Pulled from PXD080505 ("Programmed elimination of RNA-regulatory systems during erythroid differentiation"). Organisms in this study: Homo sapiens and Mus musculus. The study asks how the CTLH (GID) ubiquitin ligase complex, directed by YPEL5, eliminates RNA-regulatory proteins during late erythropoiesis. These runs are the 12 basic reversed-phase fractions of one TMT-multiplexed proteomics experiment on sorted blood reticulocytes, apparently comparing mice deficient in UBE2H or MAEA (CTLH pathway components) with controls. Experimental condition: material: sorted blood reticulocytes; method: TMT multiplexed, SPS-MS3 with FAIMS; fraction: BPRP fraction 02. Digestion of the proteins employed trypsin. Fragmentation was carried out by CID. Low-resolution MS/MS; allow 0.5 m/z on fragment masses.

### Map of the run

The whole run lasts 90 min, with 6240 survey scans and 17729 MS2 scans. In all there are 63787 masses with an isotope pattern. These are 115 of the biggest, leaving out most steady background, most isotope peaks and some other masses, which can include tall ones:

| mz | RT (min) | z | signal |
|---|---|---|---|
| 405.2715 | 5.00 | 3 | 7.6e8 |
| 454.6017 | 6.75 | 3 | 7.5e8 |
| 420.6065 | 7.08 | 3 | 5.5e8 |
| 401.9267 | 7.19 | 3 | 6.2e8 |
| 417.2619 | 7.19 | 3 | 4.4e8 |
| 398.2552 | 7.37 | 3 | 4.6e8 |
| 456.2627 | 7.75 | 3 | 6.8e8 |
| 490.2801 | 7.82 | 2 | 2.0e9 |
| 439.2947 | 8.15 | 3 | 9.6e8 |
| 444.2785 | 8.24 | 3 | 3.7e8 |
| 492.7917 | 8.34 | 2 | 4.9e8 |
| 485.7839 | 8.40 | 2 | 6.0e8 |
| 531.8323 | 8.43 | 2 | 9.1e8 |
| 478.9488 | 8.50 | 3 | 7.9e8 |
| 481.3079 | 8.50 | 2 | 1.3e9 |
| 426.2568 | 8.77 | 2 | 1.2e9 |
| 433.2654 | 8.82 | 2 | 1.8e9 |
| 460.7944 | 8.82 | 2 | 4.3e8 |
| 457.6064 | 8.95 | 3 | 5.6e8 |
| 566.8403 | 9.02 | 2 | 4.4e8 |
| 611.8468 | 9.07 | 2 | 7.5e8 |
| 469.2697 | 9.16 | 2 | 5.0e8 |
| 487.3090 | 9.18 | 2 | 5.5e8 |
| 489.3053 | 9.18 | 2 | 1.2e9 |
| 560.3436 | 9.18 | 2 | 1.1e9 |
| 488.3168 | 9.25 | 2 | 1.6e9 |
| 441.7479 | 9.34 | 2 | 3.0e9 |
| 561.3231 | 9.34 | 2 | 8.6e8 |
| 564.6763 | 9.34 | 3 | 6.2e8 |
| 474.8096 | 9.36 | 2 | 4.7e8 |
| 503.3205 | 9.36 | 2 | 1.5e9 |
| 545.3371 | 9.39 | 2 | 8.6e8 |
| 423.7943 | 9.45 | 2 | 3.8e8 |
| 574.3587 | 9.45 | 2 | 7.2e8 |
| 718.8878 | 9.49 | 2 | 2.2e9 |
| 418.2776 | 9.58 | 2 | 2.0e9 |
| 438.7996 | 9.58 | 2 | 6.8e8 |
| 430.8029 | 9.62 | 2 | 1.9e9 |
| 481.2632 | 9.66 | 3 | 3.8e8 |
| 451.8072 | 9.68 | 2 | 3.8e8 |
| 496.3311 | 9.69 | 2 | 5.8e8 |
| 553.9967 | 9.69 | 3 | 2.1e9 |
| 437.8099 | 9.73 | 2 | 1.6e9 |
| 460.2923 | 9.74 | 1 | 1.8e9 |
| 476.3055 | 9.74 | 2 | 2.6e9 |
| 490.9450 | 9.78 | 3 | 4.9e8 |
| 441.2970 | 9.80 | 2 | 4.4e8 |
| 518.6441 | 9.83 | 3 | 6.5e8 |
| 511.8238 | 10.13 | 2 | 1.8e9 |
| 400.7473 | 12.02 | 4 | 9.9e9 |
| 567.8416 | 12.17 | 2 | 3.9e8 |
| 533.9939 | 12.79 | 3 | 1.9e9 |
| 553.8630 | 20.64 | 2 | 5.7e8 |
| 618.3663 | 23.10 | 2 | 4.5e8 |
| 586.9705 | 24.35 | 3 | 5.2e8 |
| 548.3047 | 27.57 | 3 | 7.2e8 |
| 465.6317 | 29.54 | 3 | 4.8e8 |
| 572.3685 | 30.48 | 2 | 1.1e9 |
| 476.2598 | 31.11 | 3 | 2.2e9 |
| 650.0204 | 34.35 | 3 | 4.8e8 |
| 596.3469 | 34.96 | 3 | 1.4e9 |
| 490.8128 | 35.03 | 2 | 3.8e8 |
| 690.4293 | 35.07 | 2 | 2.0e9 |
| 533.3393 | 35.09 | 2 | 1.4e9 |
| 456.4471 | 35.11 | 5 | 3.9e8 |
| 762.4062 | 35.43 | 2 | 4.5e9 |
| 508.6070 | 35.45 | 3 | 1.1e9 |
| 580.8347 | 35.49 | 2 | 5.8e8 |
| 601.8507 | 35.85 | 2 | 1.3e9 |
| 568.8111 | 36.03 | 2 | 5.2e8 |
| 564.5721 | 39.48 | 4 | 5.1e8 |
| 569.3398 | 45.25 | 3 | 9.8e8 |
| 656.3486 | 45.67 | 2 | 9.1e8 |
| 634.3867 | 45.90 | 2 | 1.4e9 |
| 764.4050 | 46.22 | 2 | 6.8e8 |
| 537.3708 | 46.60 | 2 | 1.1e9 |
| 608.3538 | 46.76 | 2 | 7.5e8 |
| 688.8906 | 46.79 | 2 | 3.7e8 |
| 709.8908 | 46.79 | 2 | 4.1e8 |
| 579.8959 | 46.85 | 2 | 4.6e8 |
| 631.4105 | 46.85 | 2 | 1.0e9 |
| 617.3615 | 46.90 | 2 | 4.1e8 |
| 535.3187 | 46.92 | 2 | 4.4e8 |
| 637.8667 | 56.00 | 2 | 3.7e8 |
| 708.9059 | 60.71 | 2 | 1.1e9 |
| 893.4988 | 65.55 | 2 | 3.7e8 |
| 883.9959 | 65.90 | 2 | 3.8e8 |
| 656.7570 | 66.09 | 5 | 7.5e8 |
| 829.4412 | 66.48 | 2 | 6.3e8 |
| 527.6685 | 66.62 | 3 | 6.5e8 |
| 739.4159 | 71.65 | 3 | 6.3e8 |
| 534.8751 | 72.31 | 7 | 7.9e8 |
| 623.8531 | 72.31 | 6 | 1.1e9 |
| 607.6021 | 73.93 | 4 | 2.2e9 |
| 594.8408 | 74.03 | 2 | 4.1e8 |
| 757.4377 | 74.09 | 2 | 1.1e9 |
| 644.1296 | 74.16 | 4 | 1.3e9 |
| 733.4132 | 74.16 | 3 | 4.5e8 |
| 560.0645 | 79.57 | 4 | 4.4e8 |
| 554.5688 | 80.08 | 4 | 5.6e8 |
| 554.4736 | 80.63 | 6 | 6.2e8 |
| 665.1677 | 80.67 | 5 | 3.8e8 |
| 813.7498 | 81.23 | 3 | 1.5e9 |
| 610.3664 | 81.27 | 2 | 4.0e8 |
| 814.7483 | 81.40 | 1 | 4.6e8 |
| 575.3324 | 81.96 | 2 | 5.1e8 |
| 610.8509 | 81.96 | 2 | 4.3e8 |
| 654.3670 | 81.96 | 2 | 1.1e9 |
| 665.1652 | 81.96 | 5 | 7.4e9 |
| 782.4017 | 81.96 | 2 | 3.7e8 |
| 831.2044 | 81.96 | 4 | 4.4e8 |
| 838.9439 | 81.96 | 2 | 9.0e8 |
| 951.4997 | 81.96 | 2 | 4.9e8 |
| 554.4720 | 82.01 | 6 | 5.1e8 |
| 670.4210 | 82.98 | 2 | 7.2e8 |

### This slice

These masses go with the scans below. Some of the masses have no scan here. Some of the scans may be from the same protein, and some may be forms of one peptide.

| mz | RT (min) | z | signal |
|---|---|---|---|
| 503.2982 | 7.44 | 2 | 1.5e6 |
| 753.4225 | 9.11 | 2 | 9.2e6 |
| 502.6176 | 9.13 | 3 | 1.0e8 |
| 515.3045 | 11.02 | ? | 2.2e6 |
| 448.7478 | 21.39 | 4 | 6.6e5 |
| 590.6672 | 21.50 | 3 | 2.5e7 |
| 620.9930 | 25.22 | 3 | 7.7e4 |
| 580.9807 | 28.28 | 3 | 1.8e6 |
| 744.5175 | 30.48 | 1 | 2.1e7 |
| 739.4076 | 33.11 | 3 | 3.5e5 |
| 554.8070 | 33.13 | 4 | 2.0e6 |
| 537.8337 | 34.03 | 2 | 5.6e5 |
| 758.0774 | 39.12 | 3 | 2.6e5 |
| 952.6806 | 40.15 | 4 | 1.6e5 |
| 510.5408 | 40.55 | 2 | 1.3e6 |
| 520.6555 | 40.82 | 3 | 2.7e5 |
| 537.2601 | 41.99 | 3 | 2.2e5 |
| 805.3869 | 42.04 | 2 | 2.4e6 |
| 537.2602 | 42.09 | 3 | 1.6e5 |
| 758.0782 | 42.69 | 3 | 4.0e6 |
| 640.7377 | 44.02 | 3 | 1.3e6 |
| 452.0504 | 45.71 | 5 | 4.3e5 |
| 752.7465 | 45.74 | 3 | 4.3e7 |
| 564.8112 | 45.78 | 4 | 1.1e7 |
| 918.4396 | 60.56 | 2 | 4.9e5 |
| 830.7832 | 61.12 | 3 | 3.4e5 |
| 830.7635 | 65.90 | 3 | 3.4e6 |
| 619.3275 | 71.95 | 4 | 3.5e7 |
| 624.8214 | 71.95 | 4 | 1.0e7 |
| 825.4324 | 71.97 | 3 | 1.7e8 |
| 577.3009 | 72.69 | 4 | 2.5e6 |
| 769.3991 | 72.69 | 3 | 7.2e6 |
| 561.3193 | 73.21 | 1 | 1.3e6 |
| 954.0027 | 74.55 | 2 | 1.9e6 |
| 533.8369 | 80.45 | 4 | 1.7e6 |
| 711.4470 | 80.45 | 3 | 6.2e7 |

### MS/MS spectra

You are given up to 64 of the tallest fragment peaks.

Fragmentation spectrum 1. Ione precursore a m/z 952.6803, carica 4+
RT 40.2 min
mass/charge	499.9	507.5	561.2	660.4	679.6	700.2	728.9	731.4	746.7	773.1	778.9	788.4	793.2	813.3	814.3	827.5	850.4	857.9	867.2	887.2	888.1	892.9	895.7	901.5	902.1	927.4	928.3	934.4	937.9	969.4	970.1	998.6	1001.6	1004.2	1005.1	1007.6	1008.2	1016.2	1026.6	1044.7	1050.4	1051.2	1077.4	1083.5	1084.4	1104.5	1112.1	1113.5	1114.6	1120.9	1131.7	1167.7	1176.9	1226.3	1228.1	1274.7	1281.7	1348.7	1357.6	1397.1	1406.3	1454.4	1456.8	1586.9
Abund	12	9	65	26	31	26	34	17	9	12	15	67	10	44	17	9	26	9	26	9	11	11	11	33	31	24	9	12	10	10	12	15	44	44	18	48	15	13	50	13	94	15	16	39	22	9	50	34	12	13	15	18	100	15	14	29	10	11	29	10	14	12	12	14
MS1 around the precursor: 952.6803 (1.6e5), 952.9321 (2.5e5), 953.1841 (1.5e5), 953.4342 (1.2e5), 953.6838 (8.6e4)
Labelled peaks: 1176.9 y18++, 788.4 y7, 561.2 y4, 1112.1 y17++, 1004.2 y15++, 813.3 b5, 1113.5 b8, 728.9 b11++, 901.5 y8, 1274.7 b18++, 1357.6 b10, 660.4 y5, 700.2 b4, 927.4 b6, 731.4 y6, 814.3 b5 isotope, 1226.3 y19++, 1456.8 b11, 1454.4 b21++, 1114.6 b8 isotope, 1281.7 y20-H2O++, 928.3 b6 isotope
Suggested sequence: [TMT6plex]-EPEDINADDEVEDTC[Carbamidomethyl]DNK[TMT6plex]EDDLGAVEEQR
Posterior probability: 99%
Lower-ranked matches: -
Protein: Oxysterol-binding protein (Osbpl11, G5E8A0)

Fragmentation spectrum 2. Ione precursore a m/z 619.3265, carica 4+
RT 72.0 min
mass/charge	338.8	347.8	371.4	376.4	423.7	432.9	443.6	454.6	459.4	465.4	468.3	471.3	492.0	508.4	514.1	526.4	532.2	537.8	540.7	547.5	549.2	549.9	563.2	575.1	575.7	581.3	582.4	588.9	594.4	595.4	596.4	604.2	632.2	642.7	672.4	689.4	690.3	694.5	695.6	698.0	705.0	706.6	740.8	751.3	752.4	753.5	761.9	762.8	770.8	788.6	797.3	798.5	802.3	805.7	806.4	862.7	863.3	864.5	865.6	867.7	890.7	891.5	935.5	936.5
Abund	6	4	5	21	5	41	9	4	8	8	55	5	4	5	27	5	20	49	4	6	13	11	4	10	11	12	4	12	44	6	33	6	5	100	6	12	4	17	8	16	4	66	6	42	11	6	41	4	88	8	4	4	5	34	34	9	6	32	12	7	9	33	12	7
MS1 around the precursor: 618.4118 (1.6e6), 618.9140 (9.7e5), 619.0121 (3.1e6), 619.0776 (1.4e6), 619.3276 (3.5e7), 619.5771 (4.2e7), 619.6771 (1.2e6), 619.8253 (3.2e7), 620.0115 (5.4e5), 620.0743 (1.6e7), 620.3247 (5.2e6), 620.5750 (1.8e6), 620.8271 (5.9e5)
Labelled peaks: 642.7 y10++, 770.8 y12++, 706.6 y11++, 537.8 y13+++, 594.4 y15+++, 751.3 b5, 805.7 y13++, 596.4 b9++, 864.5 b6, 514.1 y12+++, 376.4 b5++, 694.5 b4, 549.2 y9++, 865.6 b6 isotope, 581.3 b3, 935.5 b7, 689.4 b10++, 752.4 b5 isotope, 862.7 y14++, 695.6 b4 isotope, 936.5 b7 isotope, 604.2 y5, 582.4 b3 isotope
Suggested sequence: [TMT6plex]-YSTIGLAQQWDQLHQLGMR
Posterior probability: 99%
Lower-ranked matches: -
Protein: Spectrin alpha chain, erythrocytic 1 (Spta1, P08032)

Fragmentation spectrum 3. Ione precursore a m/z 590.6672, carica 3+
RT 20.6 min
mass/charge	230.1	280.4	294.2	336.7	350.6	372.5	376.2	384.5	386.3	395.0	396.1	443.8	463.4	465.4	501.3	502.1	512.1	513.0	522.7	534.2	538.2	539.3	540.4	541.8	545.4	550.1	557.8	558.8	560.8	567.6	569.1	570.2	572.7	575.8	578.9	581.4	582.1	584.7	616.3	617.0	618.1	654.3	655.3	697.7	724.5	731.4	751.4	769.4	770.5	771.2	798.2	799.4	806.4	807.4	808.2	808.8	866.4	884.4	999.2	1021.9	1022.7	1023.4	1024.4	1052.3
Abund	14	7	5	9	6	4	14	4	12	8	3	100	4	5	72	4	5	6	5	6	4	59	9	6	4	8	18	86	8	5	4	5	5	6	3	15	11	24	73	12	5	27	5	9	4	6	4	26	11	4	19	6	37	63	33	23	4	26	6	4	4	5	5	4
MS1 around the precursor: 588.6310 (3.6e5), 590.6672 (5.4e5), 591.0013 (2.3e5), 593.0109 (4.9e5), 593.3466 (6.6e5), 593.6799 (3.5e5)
Labelled peaks: 443.8 b4++, 558.8 b6++, 616.3 b7++, 501.3 b5++, 539.3 y2, 654.3 y3, 884.4 y5, 769.4 y4, 584.7 precursor-H2O+++, 376.2 y1, 386.3 b3++, 770.5 y4 isotope, 697.7 b8++, 540.4 y2 isotope, 294.2 b1++, 655.3 y3 isotope, 866.4 y5-H2O, 751.4 y4-H2O
Suggested sequence: [TMT6plex]-K[TMT6plex]LADDDDYK[TMT6plex]
Posterior probability: 99%
Lower-ranked matches: -
Protein: Spectrin alpha chain, erythrocytic 1 (Spta1, P08032)

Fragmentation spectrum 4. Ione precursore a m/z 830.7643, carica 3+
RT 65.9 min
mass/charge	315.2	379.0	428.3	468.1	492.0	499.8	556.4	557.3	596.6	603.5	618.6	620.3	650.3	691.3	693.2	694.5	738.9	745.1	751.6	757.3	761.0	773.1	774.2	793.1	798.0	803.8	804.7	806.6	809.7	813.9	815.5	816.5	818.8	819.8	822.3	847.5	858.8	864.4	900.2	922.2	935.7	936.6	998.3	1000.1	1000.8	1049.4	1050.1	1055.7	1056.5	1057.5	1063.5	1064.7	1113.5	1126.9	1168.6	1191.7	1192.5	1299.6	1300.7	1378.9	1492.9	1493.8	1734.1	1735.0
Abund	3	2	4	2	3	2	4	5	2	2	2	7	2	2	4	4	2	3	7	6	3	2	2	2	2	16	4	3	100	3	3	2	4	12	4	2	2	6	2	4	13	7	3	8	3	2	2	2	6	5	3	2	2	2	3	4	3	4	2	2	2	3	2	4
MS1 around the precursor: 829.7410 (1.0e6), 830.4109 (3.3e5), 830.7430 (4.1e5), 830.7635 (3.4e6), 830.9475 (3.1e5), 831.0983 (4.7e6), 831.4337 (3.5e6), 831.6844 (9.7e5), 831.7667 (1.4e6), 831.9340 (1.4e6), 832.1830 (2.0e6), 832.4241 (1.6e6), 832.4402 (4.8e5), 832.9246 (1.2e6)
Relative to scan 2, this peptide measures about 15.99 Da heavier. Shared peaks include that scan's b4, b5, b6 and b7. Moved by the same mass, divided by the ion's charge: scan 2's y5 to 620.3, y9++ to 557.3, y10++ to 650.3, y13++ to 813.9.
Labelled peaks: 935.7 b7, 1000.1 b15++, 936.6 b7 isotope, 620.3 y5, 751.6 b5, 1056.5 b16++, 757.3 y6, 864.4 b6, 557.3 y9++, 694.5 b4, 1191.7 b9, 1299.6 y10, 813.9 y13++, 1063.5 b8, 1192.5 b9 isotope, 650.3 y10++, 499.8 y8++, 1049.4 y18++, 1492.9 b11, 1300.7 y10 isotope, 1113.5 y9
Suggested sequence: [TMT6plex]-YSTIGLAQQWDQLHQLGM[Oxidation]R
Posterior probability: 99%
Lower-ranked matches: -
Protein: Spectrin alpha chain, erythrocytic 1 (Spta1, P08032)

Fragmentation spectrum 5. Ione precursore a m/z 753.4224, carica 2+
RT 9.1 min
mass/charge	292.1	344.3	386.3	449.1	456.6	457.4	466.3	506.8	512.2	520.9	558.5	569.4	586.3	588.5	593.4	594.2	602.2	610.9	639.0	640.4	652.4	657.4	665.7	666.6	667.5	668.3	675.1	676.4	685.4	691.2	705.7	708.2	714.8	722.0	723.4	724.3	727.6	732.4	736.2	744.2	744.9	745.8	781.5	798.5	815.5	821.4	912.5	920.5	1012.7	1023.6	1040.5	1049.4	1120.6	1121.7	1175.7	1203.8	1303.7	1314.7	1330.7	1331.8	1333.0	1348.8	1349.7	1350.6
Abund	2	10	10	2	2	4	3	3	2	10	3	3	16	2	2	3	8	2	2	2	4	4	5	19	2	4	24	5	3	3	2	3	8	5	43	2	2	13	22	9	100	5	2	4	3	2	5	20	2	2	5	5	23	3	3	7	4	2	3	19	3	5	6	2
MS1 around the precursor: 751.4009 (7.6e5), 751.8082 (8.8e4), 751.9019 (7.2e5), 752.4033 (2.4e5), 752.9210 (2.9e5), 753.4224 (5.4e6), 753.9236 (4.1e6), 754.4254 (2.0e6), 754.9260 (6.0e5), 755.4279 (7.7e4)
Labelled peaks: 1120.6 y9, 920.5 y7, 666.6 b9++, 1331.8 b9, 586.3 b3, 520.9 b7++, 386.3 b1, 744.2 precursor-H2O++, 1203.8 b8, 912.5 b6, 1040.5 b7, 1049.4 y8, 668.3 b4-NH3, 457.4 b2, 798.5 b5, 657.4 a4, 1303.7 a9, 466.3 y3, 1175.7 a8, 594.2 y4, 708.2 y5, 569.4 b3-NH3, 558.5 a3, 685.4 b4, 1121.7 y9 isotope, 821.4 y6, 1023.6 b7-NH3
Suggested sequence: [TMT6plex]-RAEVLNQYQR
Posterior probability: 99%
Lower-ranked matches: -
Protein: Spectrin alpha chain, erythrocytic 1 (Spta1, P08032)

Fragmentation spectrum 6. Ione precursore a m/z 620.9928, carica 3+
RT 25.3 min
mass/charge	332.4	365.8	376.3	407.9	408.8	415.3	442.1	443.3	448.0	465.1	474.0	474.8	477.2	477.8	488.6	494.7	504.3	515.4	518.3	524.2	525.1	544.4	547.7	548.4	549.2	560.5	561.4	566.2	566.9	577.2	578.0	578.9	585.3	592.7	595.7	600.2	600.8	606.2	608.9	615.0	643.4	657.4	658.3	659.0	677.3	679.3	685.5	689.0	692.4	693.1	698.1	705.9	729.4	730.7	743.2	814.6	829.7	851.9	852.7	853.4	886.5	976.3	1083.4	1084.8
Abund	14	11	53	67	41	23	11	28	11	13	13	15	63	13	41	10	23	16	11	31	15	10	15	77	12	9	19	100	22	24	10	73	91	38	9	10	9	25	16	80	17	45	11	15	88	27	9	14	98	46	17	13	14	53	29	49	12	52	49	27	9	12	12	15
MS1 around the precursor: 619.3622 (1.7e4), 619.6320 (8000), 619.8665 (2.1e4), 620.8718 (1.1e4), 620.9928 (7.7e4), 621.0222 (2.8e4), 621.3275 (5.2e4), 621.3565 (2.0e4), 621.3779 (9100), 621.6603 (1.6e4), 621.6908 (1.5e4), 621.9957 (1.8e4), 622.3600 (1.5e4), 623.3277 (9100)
Labelled peaks: 692.4 b4, 585.3 y8++, 677.3 y4, 615.0 precursor-H2O+++, 548.4 y3, 407.9 y5++, 477.2 y2, 376.3 y1, 814.6 y5, 693.1 b10++, 657.4 b9++, 488.6 b6++, 592.7 b8++, 524.2 b7++, 743.2 y11++ or b11++, 443.3 y6++, 577.2 b3, 415.3 b5++, 515.4 b7-H2O++, 578.0 b3 isotope
Suggested sequence: [TMT6plex]-FAEDHFAHEATK[TMT6plex]
Posterior probability: 99%
Lower-ranked matches: -
Protein: Spectrin alpha chain, erythrocytic 1 (Spta1, P08032)

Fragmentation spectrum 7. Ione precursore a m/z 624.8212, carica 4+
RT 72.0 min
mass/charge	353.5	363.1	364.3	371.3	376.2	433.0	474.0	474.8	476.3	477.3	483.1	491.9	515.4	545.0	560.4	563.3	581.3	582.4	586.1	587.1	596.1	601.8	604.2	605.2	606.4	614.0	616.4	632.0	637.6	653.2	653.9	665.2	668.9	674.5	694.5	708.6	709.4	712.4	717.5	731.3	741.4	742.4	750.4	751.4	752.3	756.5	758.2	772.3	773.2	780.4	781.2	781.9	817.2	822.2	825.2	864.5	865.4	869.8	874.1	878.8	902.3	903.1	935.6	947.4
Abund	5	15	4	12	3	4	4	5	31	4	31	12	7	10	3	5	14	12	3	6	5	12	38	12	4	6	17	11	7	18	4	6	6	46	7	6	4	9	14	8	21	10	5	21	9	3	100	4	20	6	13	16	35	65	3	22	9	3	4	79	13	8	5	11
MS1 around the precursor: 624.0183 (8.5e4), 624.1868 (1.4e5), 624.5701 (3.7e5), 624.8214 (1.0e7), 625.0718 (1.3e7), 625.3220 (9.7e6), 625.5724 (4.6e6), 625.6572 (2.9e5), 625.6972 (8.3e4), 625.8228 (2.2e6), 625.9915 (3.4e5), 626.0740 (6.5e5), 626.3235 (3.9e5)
Compared with scan 2, this peptide measures about 21.98 Da heavier. The peaks in common include scan 2's b3, b4, b5, b7 and y5. Shifted by that mass, divided by the ion's charge: that scan's y9++ to 560.4, y10++ to 653.2, y11++ to 717.5, y13++ to 817.2, y13+++ to 545.0.
Labelled peaks: 758.2 b11++, 878.8 b13++, 822.2 b12++, 604.2 y5, 817.2 y13++, 476.3 y4, 864.5 b6 or y14-H2O++, 741.4 y6, 751.4 b5, 653.2 y10++, 363.1 y3, 581.3 b3, 717.5 y11++, 902.3 y15++, 491.9 y8++, 371.3 y6++, 601.8 y15+++, 605.2 y5 isotope, 545.0 y13+++, 742.4 y6 isotope, 752.3 b5 isotope, 694.5 b4, 935.6 b7, 563.3 b3-H2O, 477.3 y4 isotope, 560.4 y9++
Suggested sequence: [TMT6plex]-YSTIGLAQQWDQLHQLGMR and a sodium ion in place of a proton (+21.982 Da), position not fixed by the fragments
Posterior probability: 90%
Lower-ranked matches: -
Protein: Spectrin alpha chain, erythrocytic 1 (Spta1, P08032)

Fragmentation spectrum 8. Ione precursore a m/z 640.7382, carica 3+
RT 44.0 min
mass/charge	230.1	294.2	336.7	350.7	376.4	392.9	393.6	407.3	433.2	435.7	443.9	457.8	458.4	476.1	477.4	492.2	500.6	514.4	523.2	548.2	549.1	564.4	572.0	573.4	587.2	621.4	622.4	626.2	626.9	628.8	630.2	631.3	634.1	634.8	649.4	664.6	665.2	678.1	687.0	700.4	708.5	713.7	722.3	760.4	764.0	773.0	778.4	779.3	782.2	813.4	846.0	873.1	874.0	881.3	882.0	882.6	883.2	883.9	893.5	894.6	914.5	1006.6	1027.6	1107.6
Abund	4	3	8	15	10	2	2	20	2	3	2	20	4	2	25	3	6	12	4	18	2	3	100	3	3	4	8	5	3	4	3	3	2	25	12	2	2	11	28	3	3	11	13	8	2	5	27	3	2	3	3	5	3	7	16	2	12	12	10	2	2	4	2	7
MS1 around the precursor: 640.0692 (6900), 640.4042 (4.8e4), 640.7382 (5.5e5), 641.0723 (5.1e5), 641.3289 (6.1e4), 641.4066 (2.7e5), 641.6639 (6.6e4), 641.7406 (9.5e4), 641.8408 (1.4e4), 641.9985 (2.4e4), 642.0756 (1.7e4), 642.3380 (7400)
Labelled peaks: 572.0 b6++, 687.0 b8++, 778.4 y5, 477.4 y2, 634.8 precursor-H2O+++, 457.8 b4++, 407.3 b3++, 548.2 y3, 350.7 b2++, 722.3 b9++, 649.4 y4, 514.4 b5++, 713.7 b9-H2O++, 678.1 b8-H2O++, 376.4 y1, 893.5 y6, 1107.6 y8, 773.0 b10++, 1006.6 y7, 779.3 y5 isotope, 700.4 b2, 294.2 b1++, 549.1 y3 isotope, 894.6 y6 isotope
Suggested sequence: [TMT6plex]-K[TMT6plex]IITLDETATK[TMT6plex]
Posterior probability: 99%
Lower-ranked matches: -
Protein: Spectrin alpha chain, erythrocytic 1 (Spta1, P08032)

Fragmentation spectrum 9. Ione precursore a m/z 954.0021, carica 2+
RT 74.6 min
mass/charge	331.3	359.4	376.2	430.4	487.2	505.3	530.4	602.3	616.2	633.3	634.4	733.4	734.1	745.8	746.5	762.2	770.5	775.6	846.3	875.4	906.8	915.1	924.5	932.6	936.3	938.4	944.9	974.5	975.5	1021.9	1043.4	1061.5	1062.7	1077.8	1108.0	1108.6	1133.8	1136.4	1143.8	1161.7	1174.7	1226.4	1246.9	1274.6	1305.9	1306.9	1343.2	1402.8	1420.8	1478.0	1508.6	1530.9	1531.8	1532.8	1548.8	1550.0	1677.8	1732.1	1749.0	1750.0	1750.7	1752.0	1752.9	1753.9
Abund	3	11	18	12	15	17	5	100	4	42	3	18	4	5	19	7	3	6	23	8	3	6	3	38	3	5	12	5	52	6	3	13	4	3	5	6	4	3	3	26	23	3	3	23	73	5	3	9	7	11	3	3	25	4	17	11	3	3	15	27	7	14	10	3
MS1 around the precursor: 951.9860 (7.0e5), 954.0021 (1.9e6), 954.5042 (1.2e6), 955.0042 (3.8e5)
Labelled peaks: 602.3 b4, 1305.9 y8, 975.5 b7, 633.3 y3, 932.6 y5, 1161.7 b8, 1531.8 b11, 846.3 b6, 1174.7 y7, 1274.6 b9, 746.5 y4, 733.4 b5, 376.2 y1, 505.3 y2, 1548.8 y11, 487.2 b3, 1061.5 y6, 944.9 precursor-H2O++, 430.4 b2, 359.4 b1 or y1-NH3, 1478.0 y10, 1550.0 y11 isotope, 1402.8 b10, 1420.8 y9, 1306.9 y8 isotope, 1532.8 b11 isotope, 1062.7 y6 isotope, 331.3 a1, 634.4 y3 isotope, 1530.9 y11-H2O
Suggested sequence: [TMT6plex]-EAGDMLEWIQEK[TMT6plex]
Posterior probability: 99%
Lower-ranked matches: -
Protein: Spectrin alpha chain, erythrocytic 1 (Spta1, P08032)

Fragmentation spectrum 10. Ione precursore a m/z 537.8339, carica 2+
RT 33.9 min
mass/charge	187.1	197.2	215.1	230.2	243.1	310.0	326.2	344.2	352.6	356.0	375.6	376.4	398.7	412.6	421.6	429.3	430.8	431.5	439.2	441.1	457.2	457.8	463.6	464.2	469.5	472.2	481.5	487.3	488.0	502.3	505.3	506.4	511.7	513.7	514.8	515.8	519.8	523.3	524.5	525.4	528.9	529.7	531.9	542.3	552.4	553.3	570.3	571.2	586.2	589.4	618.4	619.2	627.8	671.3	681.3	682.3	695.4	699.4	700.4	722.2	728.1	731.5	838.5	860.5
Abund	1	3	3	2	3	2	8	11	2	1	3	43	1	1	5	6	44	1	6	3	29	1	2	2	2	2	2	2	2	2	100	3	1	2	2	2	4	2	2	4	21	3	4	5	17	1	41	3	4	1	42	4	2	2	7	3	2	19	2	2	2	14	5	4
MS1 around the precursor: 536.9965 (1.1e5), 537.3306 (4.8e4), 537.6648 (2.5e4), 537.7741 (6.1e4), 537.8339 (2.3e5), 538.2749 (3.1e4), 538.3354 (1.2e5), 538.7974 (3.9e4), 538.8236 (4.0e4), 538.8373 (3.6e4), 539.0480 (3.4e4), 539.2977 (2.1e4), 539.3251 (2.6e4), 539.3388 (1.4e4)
Labelled peaks: 505.3 y2, 430.8 y5++, 376.4 y1, 618.4 y3, 570.3 b5, 457.2 b4, 528.9 precursor-H2O++, 699.4 b6, 552.4 b5-H2O, 731.5 y4, 344.2 b3, 326.2 b3-H2O, 681.3 b6-H2O, 439.2 b4-H2O, 542.3 a5, 860.5 y5, 619.2 y3 isotope, 215.1 b2, 571.2 b5 isotope, 506.4 y2 isotope, 197.2 b2-H2O, 682.3 b6-H2O isotope, 487.3 y2-H2O, 700.4 b6 isotope, 553.3 b5-H2O isotope
Suggested sequence: LTELLEK[TMT6plex]
Posterior probability: 99%
Lower-ranked matches: -
Protein: Superkiller complex protein 3 (Skic3, F8VPK0) (or a close relative)

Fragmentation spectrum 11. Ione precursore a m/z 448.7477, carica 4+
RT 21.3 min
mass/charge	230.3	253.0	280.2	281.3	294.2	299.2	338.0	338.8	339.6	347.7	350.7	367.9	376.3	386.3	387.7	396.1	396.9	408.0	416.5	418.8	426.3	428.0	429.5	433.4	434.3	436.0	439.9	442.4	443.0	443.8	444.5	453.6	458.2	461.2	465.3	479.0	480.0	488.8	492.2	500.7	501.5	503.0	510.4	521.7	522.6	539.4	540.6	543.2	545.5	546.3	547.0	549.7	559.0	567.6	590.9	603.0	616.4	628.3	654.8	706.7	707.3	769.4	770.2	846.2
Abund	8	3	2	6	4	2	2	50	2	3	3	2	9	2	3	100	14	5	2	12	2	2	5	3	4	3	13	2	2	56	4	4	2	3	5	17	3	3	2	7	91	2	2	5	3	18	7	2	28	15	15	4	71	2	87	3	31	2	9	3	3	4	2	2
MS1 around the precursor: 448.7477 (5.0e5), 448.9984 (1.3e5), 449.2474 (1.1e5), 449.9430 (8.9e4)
Against scan 3, this peptide measures about 21.98 Da heavier. Shared peaks include scan 3's b4++, b5++, b6++, y1 and y2.
Labelled peaks: 396.1 y4++, 501.5 b5++, 559.0 b6++, 443.8 b4++, 338.8 y3++, 539.4 y2, 547.0 y7++, 376.3 y1, 540.6 y2 isotope
Suggested sequence: [TMT6plex]-K[TMT6plex]LADDDDYK[TMT6plex] + a sodium ion in place of a proton (+21.982 Da) (site open)
Posterior probability: 90%
Lower-ranked matches: -
Protein: Spectrin alpha chain, erythrocytic 1 (Spta1, P08032)

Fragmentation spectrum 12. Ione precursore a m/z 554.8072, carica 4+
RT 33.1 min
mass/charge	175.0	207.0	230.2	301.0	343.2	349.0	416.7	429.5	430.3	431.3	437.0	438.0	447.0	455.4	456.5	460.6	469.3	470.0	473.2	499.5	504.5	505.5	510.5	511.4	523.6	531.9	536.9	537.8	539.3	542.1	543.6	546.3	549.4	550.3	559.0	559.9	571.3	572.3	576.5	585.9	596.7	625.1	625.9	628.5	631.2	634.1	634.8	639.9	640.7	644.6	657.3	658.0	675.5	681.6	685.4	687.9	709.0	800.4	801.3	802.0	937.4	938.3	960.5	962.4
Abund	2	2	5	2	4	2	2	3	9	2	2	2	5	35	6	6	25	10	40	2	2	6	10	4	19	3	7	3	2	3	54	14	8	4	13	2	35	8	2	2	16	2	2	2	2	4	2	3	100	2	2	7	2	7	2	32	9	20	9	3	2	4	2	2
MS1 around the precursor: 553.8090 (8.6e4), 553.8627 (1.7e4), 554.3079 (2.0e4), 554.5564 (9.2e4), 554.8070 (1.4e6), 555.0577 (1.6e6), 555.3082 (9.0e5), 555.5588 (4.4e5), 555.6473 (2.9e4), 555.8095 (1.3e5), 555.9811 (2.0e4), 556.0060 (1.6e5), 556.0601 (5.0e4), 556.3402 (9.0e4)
Labelled peaks: 640.7 y9++, 543.6 a3 or y12-H2O+++, 473.2 y10+++, 571.3 b3, 469.3 b6++, 800.4 b5, 523.6 y7++, 596.7 b11+++, 559.0 y8++, 510.5 b9+++, 430.3 y4, 801.3 b5 isotope, 709.0 y10++, 572.3 b3 isotope, 343.2 b1, 685.4 b4, 431.3 y4 isotope
Suggested sequence: [TMT6plex]-LIDNDHYAK[TMT6plex]EEIAAR
Posterior probability: 99%
Lower-ranked matches: -
Protein: Spectrin alpha chain, erythrocytic 1 (Spta1, P08032)

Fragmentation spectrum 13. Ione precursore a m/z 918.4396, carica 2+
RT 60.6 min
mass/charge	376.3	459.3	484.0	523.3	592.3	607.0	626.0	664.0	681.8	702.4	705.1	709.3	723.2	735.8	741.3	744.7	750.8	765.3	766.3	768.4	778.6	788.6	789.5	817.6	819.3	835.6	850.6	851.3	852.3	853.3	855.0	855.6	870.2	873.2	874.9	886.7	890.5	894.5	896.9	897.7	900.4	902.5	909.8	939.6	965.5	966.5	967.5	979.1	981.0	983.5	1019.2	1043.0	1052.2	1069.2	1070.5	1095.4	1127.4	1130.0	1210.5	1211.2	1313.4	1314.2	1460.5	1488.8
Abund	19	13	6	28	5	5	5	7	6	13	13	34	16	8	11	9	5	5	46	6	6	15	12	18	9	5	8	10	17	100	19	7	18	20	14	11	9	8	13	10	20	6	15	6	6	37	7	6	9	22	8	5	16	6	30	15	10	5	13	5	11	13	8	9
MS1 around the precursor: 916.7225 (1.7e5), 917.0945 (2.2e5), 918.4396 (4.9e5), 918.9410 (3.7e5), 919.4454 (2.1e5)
Labelled peaks: 853.3 y5, 766.3 y4, 966.5 y6, 709.3 y3, 1070.5 b9, 523.3 y2, 983.5 b8, 376.3 y1, 870.2 b7, 852.3 b7-H2O, 723.2 b6-H2O, 788.6 y11++, 1095.4 y7, 1210.5 y8, 741.3 b6, 1313.4 b11, 1127.4 b10, 1488.8 y10, 744.7 y10++, 1460.5 b12, 735.8 y10-H2O++, 967.5 y6 isotope, 484.0 y6++, 965.5 b8-H2O, 626.0 b5
Suggested sequence: FLSDYDELSGWM[Oxidation]K[TMT6plex]
Posterior probability: 99%
Lower-ranked matches: -
Protein: Spectrin alpha chain, erythrocytic 1 (Spta1, P08032)

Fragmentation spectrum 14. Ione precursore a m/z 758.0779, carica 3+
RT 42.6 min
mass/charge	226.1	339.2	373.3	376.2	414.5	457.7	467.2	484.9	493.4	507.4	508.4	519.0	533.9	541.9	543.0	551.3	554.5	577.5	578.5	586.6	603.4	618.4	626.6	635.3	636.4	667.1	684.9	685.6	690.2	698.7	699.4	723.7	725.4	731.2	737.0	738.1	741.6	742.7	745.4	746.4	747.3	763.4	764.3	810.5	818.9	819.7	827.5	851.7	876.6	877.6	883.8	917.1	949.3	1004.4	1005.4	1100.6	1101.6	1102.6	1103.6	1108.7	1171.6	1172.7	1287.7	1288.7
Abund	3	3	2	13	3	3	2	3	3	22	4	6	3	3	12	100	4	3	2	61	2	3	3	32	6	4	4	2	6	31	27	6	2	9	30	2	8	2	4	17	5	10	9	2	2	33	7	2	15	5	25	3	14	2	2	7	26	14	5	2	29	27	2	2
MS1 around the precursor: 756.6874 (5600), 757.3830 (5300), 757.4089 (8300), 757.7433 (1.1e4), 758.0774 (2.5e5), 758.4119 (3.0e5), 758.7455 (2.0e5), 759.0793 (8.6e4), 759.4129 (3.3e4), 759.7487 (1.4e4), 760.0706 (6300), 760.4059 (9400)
Labelled peaks: 586.6 b9++ or y8++, 819.7 b13++, 635.3 y3, 698.7 b11++, 1171.6 b9, 1101.6 y7, 883.8 b14++, 507.4 y2, 746.4 y4-NH3 or b12-H2O++, 876.6 y5, 1102.6 y7 isotope, 949.3 b15++, 376.2 y1, 763.4 y4, 827.5 b5, 1100.6 b8, 723.7 y11++, 636.4 y3 isotope, 877.6 y5 isotope, 508.4 y2 isotope, 745.4 y4-H2O, 618.4 y3-NH3, 493.4 b7++, 541.9 b8-H2O++, 414.5 b5++, 457.7 b6++, 603.4 b3, 1287.7 y9, 1288.7 y9 isotope
Suggested sequence: [TMT6plex]-LM[Oxidation]ISHSADAPQIQQMK[TMT6plex]
Posterior probability: 99%
Lower-ranked matches: -
Protein: Spectrin alpha chain, erythrocytic 1 (Spta1, P08032)

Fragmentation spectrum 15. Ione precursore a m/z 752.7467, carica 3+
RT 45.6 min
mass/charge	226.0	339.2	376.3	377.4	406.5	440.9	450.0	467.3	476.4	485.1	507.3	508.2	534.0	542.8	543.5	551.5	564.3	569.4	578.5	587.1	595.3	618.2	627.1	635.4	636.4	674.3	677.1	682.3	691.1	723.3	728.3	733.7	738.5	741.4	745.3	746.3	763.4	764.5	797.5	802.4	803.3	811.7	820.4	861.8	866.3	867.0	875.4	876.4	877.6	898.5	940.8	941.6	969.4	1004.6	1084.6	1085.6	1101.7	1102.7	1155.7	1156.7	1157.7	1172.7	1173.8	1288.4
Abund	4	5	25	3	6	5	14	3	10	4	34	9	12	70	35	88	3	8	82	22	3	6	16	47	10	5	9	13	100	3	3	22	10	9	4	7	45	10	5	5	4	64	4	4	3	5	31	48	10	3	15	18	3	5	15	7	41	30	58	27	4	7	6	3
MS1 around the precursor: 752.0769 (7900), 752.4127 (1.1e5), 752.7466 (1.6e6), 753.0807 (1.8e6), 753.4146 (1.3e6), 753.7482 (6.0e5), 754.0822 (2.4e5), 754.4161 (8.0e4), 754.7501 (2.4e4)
Relative to scan 14, this peptide measures about 15.99 Da lighter. Recurring here: that scan's y1, y2, y3, y4, y5, y7 and y11++. Moved by the same mass, divided by the ion's charge: scan 14's b5++ to 406.5, b6++ to 450.0, b8 to 1084.6, b9 to 1155.7, b11++ to 691.1.
Labelled peaks: 691.1 b11++, 578.5 b9++, 542.8 b8++, 811.7 b13++, 1155.7 b9, 876.4 y5, 635.4 y3, 763.4 y4, 1101.7 y7, 507.3 y2, 875.4 b14++, 1102.7 y7 isotope, 1156.7 b9 isotope, 376.3 y1, 587.1 y8++, 627.1 b10++, 940.8 b15++, 1084.6 b8, 450.0 b6++, 682.3 b11-H2O++ or b11-NH3++, 534.0 b8-H2O++, 738.5 b12-H2O++, 764.5 y4 isotope, 476.4 b7-H2O++, 636.4 y3 isotope, 508.2 y2 isotope, 1172.7 y8, 1085.6 b8 isotope, 406.5 b5++, 1173.8 y8 isotope, 802.4 b13-H2O++, 674.3 b4, 1004.6 y6, 969.4 b7, 723.3 y11++, 377.4 y1 isotope, 898.5 b6
Suggested sequence: [TMT6plex]-LMISHSADAPQIQQMK[TMT6plex]
Posterior probability: 99%
Lower-ranked matches: -
Protein: Spectrin alpha chain, erythrocytic 1 (Spta1, P08032)

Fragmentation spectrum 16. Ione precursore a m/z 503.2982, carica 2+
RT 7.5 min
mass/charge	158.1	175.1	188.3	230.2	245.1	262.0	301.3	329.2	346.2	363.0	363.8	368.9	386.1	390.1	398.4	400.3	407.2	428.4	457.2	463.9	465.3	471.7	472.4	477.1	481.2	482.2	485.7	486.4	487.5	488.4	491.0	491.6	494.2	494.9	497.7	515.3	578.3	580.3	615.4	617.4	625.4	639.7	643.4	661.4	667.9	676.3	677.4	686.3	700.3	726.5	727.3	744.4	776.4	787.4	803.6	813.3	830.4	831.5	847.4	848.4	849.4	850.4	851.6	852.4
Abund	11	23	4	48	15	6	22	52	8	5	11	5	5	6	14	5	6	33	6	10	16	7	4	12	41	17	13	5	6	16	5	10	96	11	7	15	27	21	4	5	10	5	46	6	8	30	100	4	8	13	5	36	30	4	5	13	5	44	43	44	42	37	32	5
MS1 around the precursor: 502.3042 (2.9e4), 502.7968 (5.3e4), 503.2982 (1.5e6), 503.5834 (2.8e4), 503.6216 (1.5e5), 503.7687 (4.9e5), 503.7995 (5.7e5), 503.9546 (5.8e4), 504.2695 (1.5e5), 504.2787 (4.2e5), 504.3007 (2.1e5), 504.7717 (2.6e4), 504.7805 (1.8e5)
Labelled peaks: 677.4 y6, 494.2 precursor-H2O++, 329.2 b1, 643.4 b4, 831.5 b6, 744.4 b5, 428.4 b2, 578.3 y5, 175.1 y1, 301.3 a1, 515.3 b3, 245.1 y2-NH3, 726.5 b5-H2O, 158.1 y1-NH3, 625.4 b4-H2O, 346.2 y3-NH3, 487.5 a3, 400.3 a2, 615.4 a4
Suggested sequence: [TMT6plex]-VVSQTSR
Posterior probability: 99%
Lower-ranked matches: -
Protein: Signal peptide peptidase-like 2B (Sppl2b, Q3TD49)

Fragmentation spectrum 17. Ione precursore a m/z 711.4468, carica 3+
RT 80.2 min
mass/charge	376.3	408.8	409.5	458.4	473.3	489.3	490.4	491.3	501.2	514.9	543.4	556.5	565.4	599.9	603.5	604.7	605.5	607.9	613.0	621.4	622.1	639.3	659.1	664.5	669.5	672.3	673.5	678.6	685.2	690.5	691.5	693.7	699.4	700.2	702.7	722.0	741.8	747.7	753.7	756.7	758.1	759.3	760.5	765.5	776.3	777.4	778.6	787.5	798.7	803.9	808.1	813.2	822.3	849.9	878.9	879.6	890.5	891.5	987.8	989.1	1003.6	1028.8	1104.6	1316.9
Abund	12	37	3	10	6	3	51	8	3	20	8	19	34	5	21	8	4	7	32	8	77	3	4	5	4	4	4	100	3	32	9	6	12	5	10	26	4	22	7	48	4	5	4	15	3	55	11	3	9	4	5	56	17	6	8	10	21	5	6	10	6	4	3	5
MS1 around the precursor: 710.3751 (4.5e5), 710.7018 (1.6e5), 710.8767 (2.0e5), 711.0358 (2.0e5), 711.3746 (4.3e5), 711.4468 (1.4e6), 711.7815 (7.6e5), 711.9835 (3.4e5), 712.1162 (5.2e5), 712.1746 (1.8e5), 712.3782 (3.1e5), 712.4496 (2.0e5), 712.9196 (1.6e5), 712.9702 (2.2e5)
Labelled peaks: 678.6 b8++, 622.1 b7++, 813.2 b11-H2O++, 777.4 y5, 490.4 y2, 756.7 b10-H2O++, 408.8 b3++, 565.4 b6++, 613.0 b7-H2O++, 690.5 y4, 722.0 b9++, 603.5 y3, 890.5 y6, 514.9 b5++, 556.5 b6-H2O++, 822.3 b11++, 765.5 b10++, 376.3 y1, 458.4 b4++, 691.5 y4 isotope, 878.9 b12++, 491.3 y2 isotope, 604.7 y3 isotope, 1003.6 y7, 891.5 y6 isotope, 1316.9 y10, 1028.8 b5, 659.1 y10++, 669.5 b8-H2O++, 1104.6 y8
Suggested sequence: [TMT6plex]-K[TMT6plex]NDVLTLLSSINK[TMT6plex]
Posterior probability: 99%
Lower-ranked matches: -
Protein: Spectrin alpha chain, erythrocytic 1 (Spta1, P08032)

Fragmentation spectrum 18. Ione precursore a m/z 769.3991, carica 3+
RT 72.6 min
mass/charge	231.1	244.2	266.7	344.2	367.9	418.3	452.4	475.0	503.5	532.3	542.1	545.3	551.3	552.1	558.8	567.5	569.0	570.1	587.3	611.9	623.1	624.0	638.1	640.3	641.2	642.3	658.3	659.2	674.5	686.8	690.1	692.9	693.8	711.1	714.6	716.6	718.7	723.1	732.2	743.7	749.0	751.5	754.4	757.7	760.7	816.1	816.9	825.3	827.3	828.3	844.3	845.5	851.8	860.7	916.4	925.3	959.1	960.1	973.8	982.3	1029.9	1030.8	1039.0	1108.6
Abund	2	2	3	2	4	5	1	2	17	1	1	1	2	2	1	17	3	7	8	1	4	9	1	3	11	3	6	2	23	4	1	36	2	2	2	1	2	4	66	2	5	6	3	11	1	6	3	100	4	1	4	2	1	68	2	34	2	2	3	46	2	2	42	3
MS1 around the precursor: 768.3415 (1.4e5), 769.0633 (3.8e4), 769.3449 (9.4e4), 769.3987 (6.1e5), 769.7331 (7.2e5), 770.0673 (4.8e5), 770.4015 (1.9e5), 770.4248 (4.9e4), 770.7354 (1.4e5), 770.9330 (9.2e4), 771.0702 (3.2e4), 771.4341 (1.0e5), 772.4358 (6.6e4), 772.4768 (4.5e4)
Labelled peaks: 825.3 y12++, 860.7 y13++, 732.2 y11++, 982.3 y15++, 1039.0 y16++, 692.9 y16+++, 925.3 y14++, 674.5 y10++, 503.5 y7++, 567.5 y8++, 641.2 b6-NH3, 624.0 y9++, 587.3 b5 or b10++, 658.3 b6, 816.1 y12-H2O++, 418.3 y5++, 827.3 b7-NH3, 367.9 y4++, 723.1 y11-H2O++, 844.3 b7, 640.3 b6-H2O, 266.7 y2++, 845.5 b7 isotope, 231.1 b2, 659.2 b6 isotope, 828.3 b7-NH3 isotope
Suggested sequence: TELNEAWDTLQGLTSDRK[TMT6plex]
Posterior probability: 99%
Lower-ranked matches: -
Protein: Spectrin alpha chain, erythrocytic 1 (Spta1, P08032)

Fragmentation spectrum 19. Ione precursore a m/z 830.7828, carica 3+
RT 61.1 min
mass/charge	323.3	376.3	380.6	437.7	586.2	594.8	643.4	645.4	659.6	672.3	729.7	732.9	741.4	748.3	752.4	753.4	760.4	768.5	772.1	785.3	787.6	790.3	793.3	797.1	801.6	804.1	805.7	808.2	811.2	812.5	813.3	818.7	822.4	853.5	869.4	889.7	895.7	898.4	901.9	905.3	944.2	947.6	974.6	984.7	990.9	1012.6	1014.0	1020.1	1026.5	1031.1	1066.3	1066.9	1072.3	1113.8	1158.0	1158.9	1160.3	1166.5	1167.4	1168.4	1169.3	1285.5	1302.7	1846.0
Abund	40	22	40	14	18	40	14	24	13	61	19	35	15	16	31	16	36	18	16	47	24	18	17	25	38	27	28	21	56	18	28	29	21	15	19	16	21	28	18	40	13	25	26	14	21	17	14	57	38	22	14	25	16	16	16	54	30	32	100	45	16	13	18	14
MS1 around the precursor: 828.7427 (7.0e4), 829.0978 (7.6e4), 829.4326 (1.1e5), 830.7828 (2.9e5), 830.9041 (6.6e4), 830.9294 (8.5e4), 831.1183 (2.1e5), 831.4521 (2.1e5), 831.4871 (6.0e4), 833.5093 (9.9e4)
Labelled peaks: 672.3 b4, 1158.9 b16++, 785.3 b5, 323.3 y3++, 380.6 y4++, 594.8 y8++, 801.6 b12++, 1026.5 b7, 760.4 y4, 732.9 y10++, 898.4 b6, 797.1 y11++, 1066.9 y16++, 645.4 y3, 1031.1 y15++, 1302.7 b9, 586.2 y8-NH3++ or y8-H2O++, 853.5 y12++, 1285.5 b9-NH3, 659.6 y9++
Suggested sequence: [TMT6plex]-EANQLLQFENNAEDLK[TMT6plex]R
Posterior probability: 99%
Lower-ranked matches: -
Protein: Spectrin alpha chain, erythrocytic 1 (Spta1, P08032)

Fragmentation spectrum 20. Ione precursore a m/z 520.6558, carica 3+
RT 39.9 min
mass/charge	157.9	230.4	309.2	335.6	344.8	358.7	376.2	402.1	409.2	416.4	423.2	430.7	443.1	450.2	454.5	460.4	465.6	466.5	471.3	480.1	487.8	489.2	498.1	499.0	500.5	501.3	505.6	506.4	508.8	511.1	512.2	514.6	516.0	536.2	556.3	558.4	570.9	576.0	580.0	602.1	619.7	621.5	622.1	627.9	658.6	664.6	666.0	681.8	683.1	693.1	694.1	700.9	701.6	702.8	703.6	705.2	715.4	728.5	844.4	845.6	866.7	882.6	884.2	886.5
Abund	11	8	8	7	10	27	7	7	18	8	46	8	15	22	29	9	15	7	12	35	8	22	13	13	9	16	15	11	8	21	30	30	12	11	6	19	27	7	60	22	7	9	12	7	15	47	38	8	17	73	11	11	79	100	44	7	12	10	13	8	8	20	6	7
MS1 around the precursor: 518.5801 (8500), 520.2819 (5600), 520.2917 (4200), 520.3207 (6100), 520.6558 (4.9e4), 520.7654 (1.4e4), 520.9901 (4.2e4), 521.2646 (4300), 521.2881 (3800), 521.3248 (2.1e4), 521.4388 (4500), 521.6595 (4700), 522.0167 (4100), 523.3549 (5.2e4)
Labelled peaks: 693.1 b9++, 580.0 b6++, 664.6 b8++, 423.2 y8++ or b3++, 480.1 b4++, 514.6 precursor-H2O+++, 358.7 y7++ or b2++, 570.9 b6-H2O++, 489.2 y5, 844.4 y8, 715.4 y7, 536.2 b5++, 402.1 y4
Suggested sequence: [TMT6plex]-K[TMT6plex]EELLSLGGR
Posterior probability: 98%
Lower-ranked matches: -
Protein: Superkiller complex protein 3 (Skic3, F8VPK0)

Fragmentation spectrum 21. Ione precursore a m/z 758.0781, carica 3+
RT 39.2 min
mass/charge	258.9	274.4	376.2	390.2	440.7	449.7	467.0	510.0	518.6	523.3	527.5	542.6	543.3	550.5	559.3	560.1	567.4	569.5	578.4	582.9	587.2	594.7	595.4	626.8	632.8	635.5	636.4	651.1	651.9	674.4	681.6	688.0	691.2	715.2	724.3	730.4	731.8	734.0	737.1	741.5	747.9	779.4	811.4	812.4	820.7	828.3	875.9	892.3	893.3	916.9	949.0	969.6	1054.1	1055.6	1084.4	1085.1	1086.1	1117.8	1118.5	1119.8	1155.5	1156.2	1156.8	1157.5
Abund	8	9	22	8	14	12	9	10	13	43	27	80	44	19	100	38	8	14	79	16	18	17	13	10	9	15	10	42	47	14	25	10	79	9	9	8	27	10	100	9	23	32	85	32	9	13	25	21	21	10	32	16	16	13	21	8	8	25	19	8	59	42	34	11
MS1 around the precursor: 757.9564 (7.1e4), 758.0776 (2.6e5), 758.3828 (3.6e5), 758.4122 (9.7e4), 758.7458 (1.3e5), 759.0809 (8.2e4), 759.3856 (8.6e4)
Relative to scan 15, this peptide measures about 15.99 Da heavier. The peaks in common include scan 15's b8, b8++, b9, b9++, b10++, b11++, b14++ and y1. Moved by the same mass, divided by the ion's charge: that scan's b15++ to 949.0, y2 to 523.3, y3 to 651.1, y4 to 779.4, y5 to 892.3.
Labelled peaks: 559.3 a3, 811.4 b5 or b13++, 542.6 b8++, 578.4 b9++, 691.2 b11++, 1155.5 b9, 523.3 y2, 651.1 y3, 949.0 b15++, 779.4 y4, 731.8 y11++, 1117.8 y7, 875.9 b14++, 747.9 b12++, 376.2 y1, 892.3 y5, 1084.4 b8, 587.2 b3, 969.6 b7, 674.4 b4, 569.5 b9-H2O++ or b3-H2O, 449.7 b6++, 688.0 y10++, 626.8 b10++, 390.2 y4++
Suggested sequence: [TMT6plex]-LMISHSADAPQIQQM[Oxidation]K[TMT6plex]
Posterior probability: 99%
Lower-ranked matches: -
Protein: Spectrin alpha chain, erythrocytic 1 (Spta1, P08032)

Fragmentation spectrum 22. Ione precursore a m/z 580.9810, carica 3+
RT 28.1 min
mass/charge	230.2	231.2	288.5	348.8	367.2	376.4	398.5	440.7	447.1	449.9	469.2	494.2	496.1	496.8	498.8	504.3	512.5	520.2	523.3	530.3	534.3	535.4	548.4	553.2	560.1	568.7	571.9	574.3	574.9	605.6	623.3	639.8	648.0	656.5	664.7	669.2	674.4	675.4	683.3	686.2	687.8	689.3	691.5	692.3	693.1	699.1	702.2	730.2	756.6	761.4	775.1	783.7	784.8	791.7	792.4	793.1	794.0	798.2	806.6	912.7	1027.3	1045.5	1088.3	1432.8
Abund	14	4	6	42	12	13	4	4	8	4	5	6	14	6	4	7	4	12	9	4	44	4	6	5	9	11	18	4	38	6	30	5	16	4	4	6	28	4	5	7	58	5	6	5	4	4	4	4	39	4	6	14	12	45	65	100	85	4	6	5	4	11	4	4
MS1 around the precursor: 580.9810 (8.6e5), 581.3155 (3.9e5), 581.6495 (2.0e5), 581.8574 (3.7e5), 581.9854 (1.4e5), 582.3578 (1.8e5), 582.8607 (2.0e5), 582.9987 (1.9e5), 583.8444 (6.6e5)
Labelled peaks: none made
Suggested sequence: unknown

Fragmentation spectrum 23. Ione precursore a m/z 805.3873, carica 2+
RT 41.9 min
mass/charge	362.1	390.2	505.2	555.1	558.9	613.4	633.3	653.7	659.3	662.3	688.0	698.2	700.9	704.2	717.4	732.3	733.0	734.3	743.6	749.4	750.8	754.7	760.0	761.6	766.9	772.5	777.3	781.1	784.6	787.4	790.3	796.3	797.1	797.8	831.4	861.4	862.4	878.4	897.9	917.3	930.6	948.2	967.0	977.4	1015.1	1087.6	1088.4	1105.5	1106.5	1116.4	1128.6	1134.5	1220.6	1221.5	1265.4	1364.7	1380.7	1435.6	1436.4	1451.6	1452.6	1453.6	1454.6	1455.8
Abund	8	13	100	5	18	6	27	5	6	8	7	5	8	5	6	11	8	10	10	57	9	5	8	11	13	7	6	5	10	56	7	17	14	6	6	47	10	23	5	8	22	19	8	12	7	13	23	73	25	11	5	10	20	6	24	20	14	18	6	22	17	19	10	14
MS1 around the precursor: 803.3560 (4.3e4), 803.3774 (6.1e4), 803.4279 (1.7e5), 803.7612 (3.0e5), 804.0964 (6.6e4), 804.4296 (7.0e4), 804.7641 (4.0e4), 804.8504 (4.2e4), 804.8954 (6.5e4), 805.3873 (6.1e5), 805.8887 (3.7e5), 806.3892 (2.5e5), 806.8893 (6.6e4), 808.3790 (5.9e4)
Labelled peaks: 505.2 b2, 1105.5 y9, 749.4 y6, 861.4 b5, 633.3 b3, 1106.5 y9 isotope, 1265.4 b8, 878.4 y7, 1088.4 y9-NH3, 1364.7 b9, 1220.6 y10, 1435.6 b10, 796.3 precursor-H2O++, 390.2 b1, 1087.6 y9-H2O, 977.4 y8, 732.3 b4, 862.4 b5 isotope, 1134.5 b7, 662.3 y5, 362.1 a1, 1221.5 y10 isotope
Suggested sequence: [TMT6plex]-C[Carbamidomethyl]DQVESWMVAR
Posterior probability: 99%
Lower-ranked matches: -
Protein: Spectrin alpha chain, erythrocytic 1 (Spta1, P08032)

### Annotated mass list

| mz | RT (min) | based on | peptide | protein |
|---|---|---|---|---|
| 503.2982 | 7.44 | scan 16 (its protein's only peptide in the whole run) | [TMT6plex]-VVSQTSR | Sppl2b (rests on one peptide) |
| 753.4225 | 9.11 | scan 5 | [TMT6plex]-RAEVLNQYQR | Spta1 |
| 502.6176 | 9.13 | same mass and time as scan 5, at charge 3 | [TMT6plex]-RAEVLNQYQR | Spta1 |
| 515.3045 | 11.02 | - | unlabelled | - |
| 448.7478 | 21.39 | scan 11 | [TMT6plex]-K[TMT6plex]LADDDDYK[TMT6plex] with a sodium ion in place of a proton (+21.982 Da) (unlocalised) | Spta1 |
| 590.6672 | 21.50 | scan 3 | [TMT6plex]-K[TMT6plex]LADDDDYK[TMT6plex] | Spta1 |
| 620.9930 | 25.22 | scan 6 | [TMT6plex]-FAEDHFAHEATK[TMT6plex] | Spta1 |
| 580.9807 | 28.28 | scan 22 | unlabelled | - |
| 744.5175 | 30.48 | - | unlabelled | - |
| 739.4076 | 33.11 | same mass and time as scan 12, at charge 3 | [TMT6plex]-LIDNDHYAK[TMT6plex]EEIAAR | Spta1 |
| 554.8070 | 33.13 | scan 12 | [TMT6plex]-LIDNDHYAK[TMT6plex]EEIAAR | Spta1 |
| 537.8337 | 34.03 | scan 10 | LTELLEK[TMT6plex] | Skic3 (or a close relative) |
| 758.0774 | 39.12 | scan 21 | [TMT6plex]-LMISHSADAPQIQQM[Oxidation]K[TMT6plex] | Spta1 |
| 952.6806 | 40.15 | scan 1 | [TMT6plex]-EPEDINADDEVEDTC[Carbamidomethyl]DNK[TMT6plex]EDDLGAVEEQR | Osbpl11 |
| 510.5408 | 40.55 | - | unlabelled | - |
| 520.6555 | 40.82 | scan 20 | [TMT6plex]-K[TMT6plex]EELLSLGGR | Skic3 |
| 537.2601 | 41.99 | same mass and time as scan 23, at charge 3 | [TMT6plex]-C[Carbamidomethyl]DQVESWMVAR | Spta1 |
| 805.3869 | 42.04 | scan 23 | [TMT6plex]-C[Carbamidomethyl]DQVESWMVAR | Spta1 |
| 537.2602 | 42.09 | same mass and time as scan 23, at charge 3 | [TMT6plex]-C[Carbamidomethyl]DQVESWMVAR | Spta1 |
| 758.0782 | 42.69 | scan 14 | [TMT6plex]-LM[Oxidation]ISHSADAPQIQQMK[TMT6plex] | Spta1 |
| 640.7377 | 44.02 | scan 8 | [TMT6plex]-K[TMT6plex]IITLDETATK[TMT6plex] | Spta1 |
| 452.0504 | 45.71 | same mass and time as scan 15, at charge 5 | [TMT6plex]-LMISHSADAPQIQQMK[TMT6plex] | Spta1 |
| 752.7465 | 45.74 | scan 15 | [TMT6plex]-LMISHSADAPQIQQMK[TMT6plex] | Spta1 |
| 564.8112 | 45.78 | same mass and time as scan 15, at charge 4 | [TMT6plex]-LMISHSADAPQIQQMK[TMT6plex] | Spta1 |
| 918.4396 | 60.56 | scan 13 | FLSDYDELSGWM[Oxidation]K[TMT6plex] | Spta1 |
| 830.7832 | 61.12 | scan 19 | [TMT6plex]-EANQLLQFENNAEDLK[TMT6plex]R | Spta1 |
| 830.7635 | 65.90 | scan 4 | [TMT6plex]-YSTIGLAQQWDQLHQLGM[Oxidation]R | Spta1 |
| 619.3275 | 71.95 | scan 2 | [TMT6plex]-YSTIGLAQQWDQLHQLGMR | Spta1 |
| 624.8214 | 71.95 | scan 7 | [TMT6plex]-YSTIGLAQQWDQLHQLGMR with a sodium ion in place of a proton (+21.982 Da); the site is not settled | Spta1 |
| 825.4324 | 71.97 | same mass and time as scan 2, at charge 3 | [TMT6plex]-YSTIGLAQQWDQLHQLGMR | Spta1 |
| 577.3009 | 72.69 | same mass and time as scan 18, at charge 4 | TELNEAWDTLQGLTSDRK[TMT6plex] | Spta1 |
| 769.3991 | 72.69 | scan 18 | TELNEAWDTLQGLTSDRK[TMT6plex] | Spta1 |
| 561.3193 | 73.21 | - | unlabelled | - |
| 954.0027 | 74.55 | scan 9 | [TMT6plex]-EAGDMLEWIQEK[TMT6plex] | Spta1 |
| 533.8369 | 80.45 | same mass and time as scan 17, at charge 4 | [TMT6plex]-K[TMT6plex]NDVLTLLSSINK[TMT6plex] | Spta1 |
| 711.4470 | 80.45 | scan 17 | [TMT6plex]-K[TMT6plex]NDVLTLLSSINK[TMT6plex] | Spta1 |

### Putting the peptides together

- Scans 2, 3, 4, 5, 6, 7, 8, 9, 11, 12, 13, 14, 15, 17, 18, 19, 21 and 23: 13 peptides of Spectrin alpha chain, erythrocytic 1 (Spta1, P08032). These scans cover residues 27-36, 117-128, 328-343, 373-385, 529-539, 601-609, 683-699, 998-1010, 1088-1099, 1263-1280, 1402-1412, 1458-1472 and 2229-2247 of its 2415 residues.
- Scans 10 and 20: 2 peptides of Superkiller complex protein 3 (Skic3, F8VPK0). These scans cover residues 755-764 and 803-809 of its 1563 residues. 1 of the peptides could also come from a close relative.